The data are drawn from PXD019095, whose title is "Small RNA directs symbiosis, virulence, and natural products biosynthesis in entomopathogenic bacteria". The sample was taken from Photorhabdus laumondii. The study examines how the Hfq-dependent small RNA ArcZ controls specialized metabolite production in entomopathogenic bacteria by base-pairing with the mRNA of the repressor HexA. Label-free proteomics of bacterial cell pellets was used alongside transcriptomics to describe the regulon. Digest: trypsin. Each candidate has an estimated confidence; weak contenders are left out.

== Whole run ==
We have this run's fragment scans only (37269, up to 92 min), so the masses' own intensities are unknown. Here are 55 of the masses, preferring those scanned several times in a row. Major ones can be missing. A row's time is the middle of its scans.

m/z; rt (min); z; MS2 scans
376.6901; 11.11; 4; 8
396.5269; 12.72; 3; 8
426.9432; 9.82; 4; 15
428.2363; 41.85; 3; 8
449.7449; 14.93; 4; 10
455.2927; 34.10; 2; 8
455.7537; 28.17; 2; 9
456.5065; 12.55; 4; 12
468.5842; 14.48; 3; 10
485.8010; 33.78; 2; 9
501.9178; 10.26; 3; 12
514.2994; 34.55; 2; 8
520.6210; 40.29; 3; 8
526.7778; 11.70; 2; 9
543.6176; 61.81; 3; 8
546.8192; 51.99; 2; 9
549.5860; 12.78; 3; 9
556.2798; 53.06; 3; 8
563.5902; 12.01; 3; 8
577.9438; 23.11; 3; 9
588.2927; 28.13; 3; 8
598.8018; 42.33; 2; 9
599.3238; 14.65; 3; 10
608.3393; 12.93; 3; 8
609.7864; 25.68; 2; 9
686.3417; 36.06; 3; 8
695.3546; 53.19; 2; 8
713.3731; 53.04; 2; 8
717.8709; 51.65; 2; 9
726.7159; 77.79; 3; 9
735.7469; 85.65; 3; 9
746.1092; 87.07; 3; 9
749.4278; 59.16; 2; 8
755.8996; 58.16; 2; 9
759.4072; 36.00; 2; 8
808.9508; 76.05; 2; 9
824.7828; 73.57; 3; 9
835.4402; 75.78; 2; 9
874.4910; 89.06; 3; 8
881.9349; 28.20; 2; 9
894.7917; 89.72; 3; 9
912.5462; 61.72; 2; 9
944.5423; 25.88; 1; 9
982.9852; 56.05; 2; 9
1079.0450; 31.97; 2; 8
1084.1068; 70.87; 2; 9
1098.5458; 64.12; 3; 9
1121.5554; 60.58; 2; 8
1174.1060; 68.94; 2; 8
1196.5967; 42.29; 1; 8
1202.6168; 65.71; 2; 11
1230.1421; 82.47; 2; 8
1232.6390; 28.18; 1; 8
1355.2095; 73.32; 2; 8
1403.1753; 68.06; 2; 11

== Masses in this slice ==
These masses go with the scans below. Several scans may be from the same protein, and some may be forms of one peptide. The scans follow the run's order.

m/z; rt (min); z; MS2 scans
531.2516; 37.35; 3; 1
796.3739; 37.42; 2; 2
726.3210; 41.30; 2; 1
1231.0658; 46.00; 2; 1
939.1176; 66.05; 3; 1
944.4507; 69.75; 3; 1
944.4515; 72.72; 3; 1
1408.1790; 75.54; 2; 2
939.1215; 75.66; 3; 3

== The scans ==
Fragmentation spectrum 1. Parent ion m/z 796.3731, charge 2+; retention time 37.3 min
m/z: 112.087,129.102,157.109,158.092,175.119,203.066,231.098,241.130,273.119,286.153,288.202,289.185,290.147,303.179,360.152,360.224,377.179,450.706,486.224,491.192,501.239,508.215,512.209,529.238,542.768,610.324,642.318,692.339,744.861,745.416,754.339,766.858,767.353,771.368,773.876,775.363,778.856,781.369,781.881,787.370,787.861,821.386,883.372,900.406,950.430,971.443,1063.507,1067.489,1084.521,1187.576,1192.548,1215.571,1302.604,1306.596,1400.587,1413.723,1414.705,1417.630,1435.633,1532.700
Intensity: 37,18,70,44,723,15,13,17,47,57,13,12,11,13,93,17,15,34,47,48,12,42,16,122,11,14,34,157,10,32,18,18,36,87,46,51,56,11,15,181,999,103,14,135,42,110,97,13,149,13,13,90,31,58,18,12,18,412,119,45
Sequences that fit:
1. RENELEEALMSDR [99%]
Fragment matches: 787.861 (precursor-NH3++), 175.119 (y1), 1417.630 (b12), 787.370 (precursor-H2O++), 692.339 (y6), 1084.521 (b9), 900.406 (b7), 529.238 (b4), 1435.633 (y12), 971.443 (b8), 821.386 (y7), 1063.507 (y9), 360.152 (y3-NH3), 1215.571 (b10), 771.368 (b6), 157.109 (y1-H2O), 1306.596 (y11), 286.153 (b2), 491.192 (y4-NH3), 273.119 (y2-NH3), 486.224 (b8++), 158.092 (y1-NH3), 508.215 (y4), 950.430 (y8), 112.087 (immonium R-NH3), 450.706 (b7++), 642.318 (b5), 1302.604 (b11), 1400.587 (b12-NH3), 754.339 (b6-NH3), 512.209 (b4-NH3), 377.179 (y3), 203.066 (SD internal), 883.372 (b7-NH3), 1192.548 (y10), 1187.576 (a10), 1067.489 (b9-NH3), 501.239 (a4), 290.147 (y2), 542.768 (b9++)

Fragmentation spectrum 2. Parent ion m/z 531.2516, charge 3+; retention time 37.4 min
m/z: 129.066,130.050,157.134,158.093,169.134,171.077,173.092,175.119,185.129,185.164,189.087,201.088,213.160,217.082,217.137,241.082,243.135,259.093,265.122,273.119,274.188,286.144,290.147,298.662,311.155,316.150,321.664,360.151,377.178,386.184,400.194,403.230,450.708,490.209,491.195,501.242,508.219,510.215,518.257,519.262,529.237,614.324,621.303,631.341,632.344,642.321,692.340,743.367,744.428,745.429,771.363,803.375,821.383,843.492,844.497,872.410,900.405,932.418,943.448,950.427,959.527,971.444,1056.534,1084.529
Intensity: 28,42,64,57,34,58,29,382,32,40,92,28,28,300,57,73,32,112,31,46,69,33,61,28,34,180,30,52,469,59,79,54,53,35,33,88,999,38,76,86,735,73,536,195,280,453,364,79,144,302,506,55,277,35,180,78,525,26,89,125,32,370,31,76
Same neutral mass as scan 1, at another charge and at about the same time. The peaks in common include scan 1's b9, y1, y2, y3, y4, y6, y7 and y8.
Sequences that fit:
1. RENELEEALMSDR [99%]
Fragment matches: 508.219 (y4), 529.237 (b4), 621.303 (y5), 900.405 (b7), 771.363 (b6), 377.178 (y3), 642.321 (b5), 175.119 (y1), 971.444 (b8), 692.340 (y6), 821.383 (y7), 950.427 (y8), 259.093 (EE internal), 943.448 (a8), 501.242 (a4), 400.194 (b3), 743.367 (a6), 872.410 (a7), 1084.529 (b9), 241.082 (EE-H2O internal), 614.324 (a5), 157.134 (AL-CO internal), 290.147 (y2), 386.184 (b6++), 158.093 (y1-NH3), 803.375 (y7-H2O), 450.708 (b7++), 360.151 (y3-NH3), 273.119 (y2-NH3), 490.209 (y4-H2O), 311.155 (y5++), 491.195 (y4-NH3), 243.135 (EL internal), 185.129 (AL internal), 1056.534 (a9), 265.122 (b4++), 321.664 (b5++), 173.092 (EA-CO internal), 201.088 (EA internal), 932.418 (y8-H2O)
Likely also present: TDVLLDEVR (2+), giving 217.082 (b2), 274.188 (y2), 316.150 (b3), 403.230 (y3), 518.257 (y4), 631.341 (y5), 744.428 (y6), 843.492 (y7)

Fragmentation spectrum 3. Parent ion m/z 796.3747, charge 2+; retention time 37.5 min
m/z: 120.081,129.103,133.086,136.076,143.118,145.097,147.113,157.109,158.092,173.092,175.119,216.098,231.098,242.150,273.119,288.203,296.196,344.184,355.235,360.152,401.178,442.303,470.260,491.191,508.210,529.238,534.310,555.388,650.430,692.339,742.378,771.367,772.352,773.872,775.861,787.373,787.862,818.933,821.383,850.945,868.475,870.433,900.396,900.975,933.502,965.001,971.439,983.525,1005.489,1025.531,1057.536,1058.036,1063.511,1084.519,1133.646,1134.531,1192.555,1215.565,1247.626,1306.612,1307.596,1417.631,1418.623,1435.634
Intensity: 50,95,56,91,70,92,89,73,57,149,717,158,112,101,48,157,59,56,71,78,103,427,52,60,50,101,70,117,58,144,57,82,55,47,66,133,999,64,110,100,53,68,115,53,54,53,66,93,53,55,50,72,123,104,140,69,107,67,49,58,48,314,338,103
Same neutral mass as scan 2, in a different charge state and at about the same time. Shared peaks include scan 2's b6, b7, b8, b9, y1, y4, y6 and y7.
Sequences that fit:
1. RENELEEALMSDR [99%]
Fragment matches: 787.862 (precursor-NH3++), 175.119 (y1), 1418.623 (y12-NH3), 1417.631 (b12), 692.339 (y6), 787.373 (precursor-H2O++), 1063.511 (y9), 900.396 (b7), 821.383 (y7), 1192.555 (y10), 1084.519 (b9), 1435.634 (y12), 529.238 (b4), 771.367 (b6), 360.152 (y3-NH3), 157.109 (y1-H2O), 1215.565 (b10), 971.439 (b8), 491.191 (y4-NH3), 1306.612 (y11), 158.092 (y1-NH3), 508.210 (y4), 273.119 (y2-NH3), 1307.596 (y11 13C)

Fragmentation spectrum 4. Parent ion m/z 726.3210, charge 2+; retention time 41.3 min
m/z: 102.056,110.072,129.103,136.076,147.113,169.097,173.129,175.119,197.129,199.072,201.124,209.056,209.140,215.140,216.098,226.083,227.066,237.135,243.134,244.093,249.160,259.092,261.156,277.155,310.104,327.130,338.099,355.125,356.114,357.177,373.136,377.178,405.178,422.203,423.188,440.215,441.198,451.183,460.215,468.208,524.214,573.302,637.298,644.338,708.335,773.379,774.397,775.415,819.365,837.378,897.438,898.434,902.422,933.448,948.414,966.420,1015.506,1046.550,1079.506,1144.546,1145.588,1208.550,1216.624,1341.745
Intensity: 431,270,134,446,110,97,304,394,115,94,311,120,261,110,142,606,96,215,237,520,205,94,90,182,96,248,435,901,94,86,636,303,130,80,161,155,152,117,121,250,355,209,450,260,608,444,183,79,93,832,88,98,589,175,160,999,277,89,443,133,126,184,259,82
Sequences that fit:
1. ENELEEALM(+15.99)SDR [99%]
Fragment matches: 966.420 (y8), 355.125 (b3-H2O), 837.378 (y7), 373.136 (b3), 708.335 (y6), 226.083 (b2-H2O), 902.422 (y8-CH4SO), 244.093 (b2), 637.298 (y5), 773.379 (y7-CH4SO), 1079.506 (y9), 102.056 (a1), 175.119 (y1), 524.214 (y4), 377.178 (y3), 1015.506 (y9-CH4SO), 644.338 (y6-CH4SO), 468.208 (b4-H2O), 243.134 (EL internal), 573.302 (y5-CH4SO), 1208.550 (y10), 948.414 (y8-H2O), 216.098 (a2), 1144.546 (y10-CH4SO), 460.215 (y4-CH4SO), 215.140 (EL-CO internal), 227.066 (b2-NH3), 259.092 (EE internal), 819.365 (y7-H2O), 357.177 (NEL internal)

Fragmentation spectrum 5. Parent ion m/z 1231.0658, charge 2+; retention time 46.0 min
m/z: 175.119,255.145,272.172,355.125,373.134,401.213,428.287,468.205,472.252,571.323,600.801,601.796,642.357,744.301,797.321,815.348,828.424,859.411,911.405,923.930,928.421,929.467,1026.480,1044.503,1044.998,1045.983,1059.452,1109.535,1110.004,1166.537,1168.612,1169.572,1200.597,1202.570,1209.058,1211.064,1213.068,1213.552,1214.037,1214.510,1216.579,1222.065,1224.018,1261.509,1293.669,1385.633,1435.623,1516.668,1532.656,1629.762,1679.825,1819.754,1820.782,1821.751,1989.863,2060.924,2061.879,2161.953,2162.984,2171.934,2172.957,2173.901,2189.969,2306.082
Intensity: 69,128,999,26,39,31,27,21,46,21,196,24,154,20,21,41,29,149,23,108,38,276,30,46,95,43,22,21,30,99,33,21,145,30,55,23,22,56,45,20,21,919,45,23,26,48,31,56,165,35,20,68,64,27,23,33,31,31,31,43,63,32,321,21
Sequences that fit:
1. ENELEEALMSDRDTGEAVAEPR [99%]
Fragment matches: 272.172 (y2), 1222.065 (precursor-H2O++), 2189.969 (b20), 929.467 (y9), 600.801 (y11++), 1532.656 (b13), 642.357 (y6), 859.411 (y16++), 1200.597 (y11), 255.145 (y2-NH3), 923.930 (y17++), 1166.537 (y21++), 1044.998 (y19++), 175.119 (y1), 1819.754 (b16), 1820.782 (b16 13C), 2172.957 (b20-NH3), 1516.668 (y14-NH3), 1385.633 (y13-NH3), 472.252 (y4), 1044.503 (y10), 2171.934 (b20-H2O), 815.348 (b7), 373.134 (b3), 928.421 (b8), 1629.762 (y15-NH3), 2060.924 (b19), 401.213 (y3), 2162.984 (a20 13C), 2161.953 (a20), 1026.480 (y10-H2O), 828.424 (y8), 355.125 (b3-H2O), 1261.509 (b11), 911.405 (b8-NH3), 1989.863 (b18), 1059.452 (b9), 468.205 (b4-H2O), 797.321 (b7-H2O), 1109.535 (y20++), 571.323 (y5), 744.301 (b6)

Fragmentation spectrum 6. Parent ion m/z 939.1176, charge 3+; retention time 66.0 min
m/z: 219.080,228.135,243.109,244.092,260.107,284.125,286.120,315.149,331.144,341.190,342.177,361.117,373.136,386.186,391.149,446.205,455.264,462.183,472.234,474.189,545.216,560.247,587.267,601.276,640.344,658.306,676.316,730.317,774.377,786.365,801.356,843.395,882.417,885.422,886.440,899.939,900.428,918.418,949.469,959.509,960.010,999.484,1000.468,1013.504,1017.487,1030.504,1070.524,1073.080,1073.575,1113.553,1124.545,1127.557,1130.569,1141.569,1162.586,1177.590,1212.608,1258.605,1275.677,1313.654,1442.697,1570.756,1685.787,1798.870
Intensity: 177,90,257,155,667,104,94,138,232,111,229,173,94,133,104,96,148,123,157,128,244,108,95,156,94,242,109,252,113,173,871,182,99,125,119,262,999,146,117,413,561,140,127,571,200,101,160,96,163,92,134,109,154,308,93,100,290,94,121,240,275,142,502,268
Sequences that fit:
1. MGAMATINQVIDQETAQLVAEEMGHK [99%]
Fragment matches: 900.428 (y8), 801.356 (y7), 260.107 (b3), 1013.504 (y9), 1685.787 (y15), 1141.569 (y10), 1212.608 (y11), 1442.697 (y13), 1798.870 (y16), 899.939 (y16++), 243.109 (NQ internal), 730.317 (y6), 545.216 (b6-H2O), 658.306 (b7-H2O), 1313.654 (y12), 331.144 (GAMA internal), 342.177 (NQV internal), 1017.487 (b10), 843.395 (y15++), 1070.524 (y19++), 472.234 (y4), 601.276 (y5), 244.092 (DQ internal), 1130.569 (b11), 455.264 (INQV internal), 918.418 (b9), 1570.756 (y14), 999.484 (b10-H2O), 1124.545 (y10-NH3), 474.189 (DQET internal), 1000.468 (b10-NH3), 462.183 (b5), 949.469 (y17++), 341.190 (y3), 676.316 (b7), 391.149 (b4), 1177.590 (y21++), 882.417 (y8-H2O), 373.136 (b4-H2O), 1113.553 (b11-NH3), 228.135 (IN internal)

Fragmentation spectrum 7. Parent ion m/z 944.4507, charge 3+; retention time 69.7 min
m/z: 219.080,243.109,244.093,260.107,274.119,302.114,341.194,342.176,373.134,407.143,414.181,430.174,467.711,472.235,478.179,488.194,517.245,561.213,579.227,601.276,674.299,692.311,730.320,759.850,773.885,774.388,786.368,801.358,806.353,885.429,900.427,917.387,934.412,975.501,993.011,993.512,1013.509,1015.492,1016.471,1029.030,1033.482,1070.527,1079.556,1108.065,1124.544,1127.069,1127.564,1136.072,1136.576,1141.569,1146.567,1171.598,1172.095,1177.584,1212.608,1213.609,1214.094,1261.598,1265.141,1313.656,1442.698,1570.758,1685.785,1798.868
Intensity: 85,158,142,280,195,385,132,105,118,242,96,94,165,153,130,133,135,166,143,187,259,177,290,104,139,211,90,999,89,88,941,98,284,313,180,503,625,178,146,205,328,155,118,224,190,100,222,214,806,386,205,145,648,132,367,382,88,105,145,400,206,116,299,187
Against scan 6, the neutral mass is about 16.00 Da heavier. Recurring here: that scan's y11, y12, y13, y14, y15, y16, y19++ and y21++. Moved by the same mass: scan 6's b4 to 407.143, b5 to 478.179, b7 to 692.311, b9 to 934.412, b10 to 1033.482.
Sequences that fit:
1. MGAM(+15.99)ATINQVIDQETAQLVAEEMGHK [85%]
2. M(+15.99)GAMATINQVIDQETAQLVAEEMGHK [15%]
Same sequence; the site is what is uncertain.
Fragment matches for the first candidate: 801.358 (y7), 900.427 (y8), 1013.509 (y9), 1313.656 (y12), 1141.569 (y10), 1213.609 (y11 13C), 1212.608 (y11), 1033.482 (b10), 1685.785 (y15), 730.320 (y6), 934.412 (b9), 260.107 (b3), 674.299 (b7-H2O), 407.143 (b4), 1127.564 (y20++ 13C), 1442.698 (y13), 1146.567 (b11), 1124.544 (y10-NH3), 601.276 (y5), 1798.868 (y16), 692.311 (b7), 561.213 (b6-H2O), 243.109 (NQ internal), 1070.527 (y19++), 472.235 (y4), 579.227 (b6), 244.093 (DQ internal), 341.194 (y3), 1177.584 (y21++), 478.179 (b5), 373.134 (DQE internal), 1570.758 (y14), 342.176 (NQV internal), 1261.598 (b12), 1127.069 (y20++), 917.387 (b9-NH3), 414.181 (b5-CH4SO), 806.353 (b8), 219.080 (AM(+15.99) internal)

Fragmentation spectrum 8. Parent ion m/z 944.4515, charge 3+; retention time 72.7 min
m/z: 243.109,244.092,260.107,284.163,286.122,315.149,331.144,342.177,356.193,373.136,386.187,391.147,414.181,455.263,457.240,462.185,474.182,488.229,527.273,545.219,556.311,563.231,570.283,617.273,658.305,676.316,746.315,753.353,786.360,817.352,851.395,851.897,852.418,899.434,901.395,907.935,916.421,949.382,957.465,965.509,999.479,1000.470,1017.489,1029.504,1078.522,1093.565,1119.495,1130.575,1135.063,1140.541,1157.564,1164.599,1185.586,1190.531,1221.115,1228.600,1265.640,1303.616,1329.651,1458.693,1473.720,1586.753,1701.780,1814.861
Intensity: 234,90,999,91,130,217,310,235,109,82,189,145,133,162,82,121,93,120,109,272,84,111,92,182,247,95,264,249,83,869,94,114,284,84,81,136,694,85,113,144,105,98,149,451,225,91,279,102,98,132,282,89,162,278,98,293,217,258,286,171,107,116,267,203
Relative to scan 6, the neutral mass is about 16.00 Da heavier. The peaks in common include that scan's b3, b4, b5, b7, b10 and b11. Moved by the same mass: that scan's y4 to 488.229, y5 to 617.273, y6 to 746.315, y7 to 817.352, y8 to 916.421.
Sequences that fit:
1. MGAMATINQVIDQETAQLVAEEM(+15.99)GHK [99%]
Fragment matches: 260.107 (b3), 817.352 (y7), 916.421 (y8), 1029.504 (y9), 331.144 (GAMA internal), 1228.600 (y11), 1329.651 (y12), 852.418 (y8-CH4SO), 1157.564 (y10), 545.219 (b6-H2O), 1701.780 (y15), 746.315 (y6), 753.353 (y7-CH4SO), 658.305 (b7-H2O), 342.177 (NQV internal), 243.109 (NQ internal), 1078.522 (y19++), 1265.640 (y12-CH4SO), 1814.861 (y16), 617.273 (y5), 1458.693 (y13), 455.263 (INQV internal), 1185.586 (y21++), 1017.489 (b10), 391.147 (b4), 965.509 (y9-CH4SO), 907.935 (y16++), 1140.541 (y10-NH3), 462.185 (b5), 488.229 (y4), 1586.753 (y14), 851.897 (y15++ 13C), 957.465 (y17++), 563.231 (b6), 356.193 (INQ internal), 999.479 (b10-H2O), 1130.575 (b11), 1000.470 (b10-NH3), 1221.115 (y22++), 1135.063 (y20++), 676.316 (b7), 851.395 (y15++), 474.182 (DQET internal), 570.283 (y10-H2O++), 1093.565 (y10-CH4SO), 244.092 (DQ internal), 1164.599 (y11-CH4SO), 457.240 (TINQ internal), 373.136 (b4-H2O), 901.395 (b9-NH3)

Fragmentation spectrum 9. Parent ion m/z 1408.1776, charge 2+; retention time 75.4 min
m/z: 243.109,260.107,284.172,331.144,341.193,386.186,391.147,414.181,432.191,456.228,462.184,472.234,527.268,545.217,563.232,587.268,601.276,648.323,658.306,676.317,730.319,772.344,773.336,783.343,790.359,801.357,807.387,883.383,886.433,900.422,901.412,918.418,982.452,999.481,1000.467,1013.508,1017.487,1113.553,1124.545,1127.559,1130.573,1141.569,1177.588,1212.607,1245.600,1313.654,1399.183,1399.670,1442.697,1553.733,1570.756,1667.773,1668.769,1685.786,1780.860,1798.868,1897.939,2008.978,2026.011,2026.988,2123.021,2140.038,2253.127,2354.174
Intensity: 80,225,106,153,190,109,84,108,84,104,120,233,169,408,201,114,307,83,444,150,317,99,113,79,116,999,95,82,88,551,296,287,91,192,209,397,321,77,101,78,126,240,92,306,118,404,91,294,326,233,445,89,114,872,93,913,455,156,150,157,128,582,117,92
The same neutral mass as scan 6, at another charge, but 9 min later. Recurring here: that scan's y10, y11, y12, y13, y14, y15, y16 and y21++.
Sequences that fit:
1. MGAMATINQVIDQETAQLVAEEMGHK [98%]
Fragment matches: 801.357 (y7), 1798.868 (y16), 1685.786 (y15), 2140.038 (y19), 900.422 (y8), 1897.939 (y17), 1570.756 (y14), 658.306 (b7-H2O), 545.217 (b6-H2O), 1313.654 (y12), 1013.508 (y9), 1442.697 (y13), 1017.487 (b10), 730.319 (y6), 601.276 (y5), 1212.607 (y11), 901.412 (y8 13C), 1399.670 (precursor-NH3++), 918.418 (b9), 1141.569 (y10), 1553.733 (y14-NH3), 472.234 (y4), 260.107 (b3), 1000.467 (b10-NH3), 563.232 (b6), 999.481 (b10-H2O), 341.193 (y3), 2026.988 (y18 13C), 2008.978 (y18-NH3), 331.144 (GAMA internal), 676.317 (b7), 2026.011 (y18), 2123.021 (y19-NH3), 1130.573 (b11), 462.184 (b5), 1245.600 (b12), 2253.127 (y20), 790.359 (b8), 1668.769 (y15-NH3), 773.336 (b8-NH3), 284.172 (y2), 1124.545 (y10-NH3), 772.344 (b8-H2O), 1780.860 (y16-H2O), 1177.588 (y21++), 2354.174 (y21), 1399.183 (precursor-H2O++), 1667.773 (y15-H2O), 391.147 (b4), 648.323 (a7), 243.109 (NQ internal), 783.343 (y7-H2O), 1113.553 (b11-NH3)

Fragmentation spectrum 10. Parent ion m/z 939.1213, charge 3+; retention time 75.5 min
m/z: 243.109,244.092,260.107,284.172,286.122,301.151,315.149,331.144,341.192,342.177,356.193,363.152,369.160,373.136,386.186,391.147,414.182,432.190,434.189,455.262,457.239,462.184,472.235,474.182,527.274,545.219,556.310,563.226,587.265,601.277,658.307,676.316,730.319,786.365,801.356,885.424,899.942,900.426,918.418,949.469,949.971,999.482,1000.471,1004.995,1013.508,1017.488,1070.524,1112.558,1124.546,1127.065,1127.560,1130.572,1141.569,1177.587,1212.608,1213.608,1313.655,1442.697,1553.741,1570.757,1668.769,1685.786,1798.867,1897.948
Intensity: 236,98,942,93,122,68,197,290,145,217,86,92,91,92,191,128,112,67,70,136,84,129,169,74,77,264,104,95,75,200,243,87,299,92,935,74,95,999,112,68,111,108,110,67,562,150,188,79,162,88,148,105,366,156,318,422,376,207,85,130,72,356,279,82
Same neutral mass as scan 9, at another charge and at about the same time. The peaks in common include scan 9's y11, y12, y13, y14, y15, y16, y17 and y21++.
Sequences that fit:
1. MGAMATINQVIDQETAQLVAEEMGHK [99%]
Fragment matches: 900.426 (y8), 260.107 (b3), 801.356 (y7), 1013.508 (y9), 1213.608 (y11 13C), 1313.655 (y12), 1141.569 (y10), 1685.786 (y15), 1212.608 (y11), 730.319 (y6), 331.144 (GAMA internal), 1798.867 (y16), 545.219 (b6-H2O), 658.307 (b7-H2O), 243.109 (NQ internal), 342.177 (NQV internal), 1442.697 (y13), 601.277 (y5), 1070.524 (y19++), 472.235 (y4), 1124.546 (y10-NH3), 1177.587 (y21++), 1017.488 (b10), 1127.560 (y20++ 13C), 341.192 (y3), 455.262 (INQV internal), 1570.757 (y14), 462.184 (b5), 391.147 (b4), 918.418 (b9), 949.971 (y17++ 13C), 1000.471 (b10-H2O 13C), 999.482 (b10-H2O), 1130.572 (b11), 244.092 (DQ internal), 899.942 (y16++), 284.172 (y2), 363.152 (a4), 373.136 (b4-H2O), 1127.065 (y20++), 676.316 (b7), 356.193 (INQ internal), 1553.741 (y14-NH3), 457.239 (TINQ internal), 1897.948 (y17), 1112.558 (b11-H2O), 474.182 (DQET internal), 1668.769 (y15-NH3), 434.189 (a5), 301.151 (TAQ internal), 949.469 (y17++), 1004.995 (y18-NH3++)

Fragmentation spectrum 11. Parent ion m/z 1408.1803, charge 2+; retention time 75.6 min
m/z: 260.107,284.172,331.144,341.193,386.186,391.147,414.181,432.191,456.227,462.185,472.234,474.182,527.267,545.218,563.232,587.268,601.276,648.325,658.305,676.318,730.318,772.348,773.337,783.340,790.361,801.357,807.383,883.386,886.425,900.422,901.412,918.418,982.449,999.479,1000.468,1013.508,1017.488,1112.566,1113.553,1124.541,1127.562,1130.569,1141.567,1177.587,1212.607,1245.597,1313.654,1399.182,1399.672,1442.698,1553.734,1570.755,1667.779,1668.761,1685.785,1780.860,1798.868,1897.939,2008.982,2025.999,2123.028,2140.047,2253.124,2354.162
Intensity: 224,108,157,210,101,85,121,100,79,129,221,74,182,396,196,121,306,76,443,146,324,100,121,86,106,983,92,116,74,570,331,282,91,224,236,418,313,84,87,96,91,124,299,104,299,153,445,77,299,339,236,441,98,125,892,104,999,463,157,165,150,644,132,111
The same neutral mass as scan 10, in a different charge state and at about the same time. Shared peaks include that scan's y11, y12, y13, y14, y15, y16, y17 and y21++.
Sequences that fit:
1. MGAMATINQVIDQETAQLVAEEMGHK [98%]
Fragment matches: 1798.868 (y16), 801.357 (y7), 1685.785 (y15), 2140.047 (y19), 900.422 (y8), 1897.939 (y17), 1313.654 (y12), 658.305 (b7-H2O), 1570.755 (y14), 1013.508 (y9), 545.218 (b6-H2O), 1442.698 (y13), 901.412 (y8 13C), 730.318 (y6), 1017.488 (b10), 601.276 (y5), 1141.567 (y10), 1399.672 (precursor-NH3++), 1212.607 (y11), 918.418 (b9), 1553.734 (y14-NH3), 1000.468 (b10-NH3), 260.107 (b3), 999.479 (b10-H2O), 472.234 (y4), 341.193 (y3), 563.232 (b6), 2025.999 (y18), 331.144 (GAMA internal), 2008.982 (y18-NH3), 1245.597 (b12), 2123.028 (y19-NH3), 676.318 (b7), 2253.124 (y20), 462.185 (b5), 1668.761 (y15-NH3), 1130.569 (b11), 773.337 (b8-NH3), 2354.162 (y21), 284.172 (y2), 790.361 (b8), 1780.860 (y16-H2O), 1177.587 (y21++), 772.348 (b8-H2O), 1667.779 (y15-H2O), 1124.541 (y10-NH3), 1113.553 (b11-NH3), 783.340 (y7-H2O), 391.147 (b4), 1112.566 (b11-H2O), 1399.182 (precursor-H2O++), 648.325 (a7), 474.182 (DQET internal)

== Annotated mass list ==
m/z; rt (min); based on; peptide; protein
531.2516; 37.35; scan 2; RENELEEALMSDR; infB
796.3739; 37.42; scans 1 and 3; RENELEEALMSDR; infB
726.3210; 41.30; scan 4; ENELEEALM(+15.99)SDR; infB
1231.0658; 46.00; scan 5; ENELEEALMSDRDTGEAVAEPR; infB
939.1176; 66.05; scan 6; MGAMATINQVIDQETAQLVAEEMGHK; infB
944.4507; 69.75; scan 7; MGAM(+15.99)ATINQVIDQETAQLVAEEMGHK (site uncertain); infB
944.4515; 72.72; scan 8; MGAMATINQVIDQETAQLVAEEM(+15.99)GHK; infB
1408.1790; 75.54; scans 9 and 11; MGAMATINQVIDQETAQLVAEEMGHK; infB
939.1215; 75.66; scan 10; MGAMATINQVIDQETAQLVAEEMGHK; infB

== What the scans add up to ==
- Scans 1, 2, 3, 4, 5, 6, 7, 8, 9, 10 and 11: 4 peptides of Translation initiation factor IF-2 (infB, Q7MYY7). These scans cover residues 357-382 and 387-409 of its 909 residues.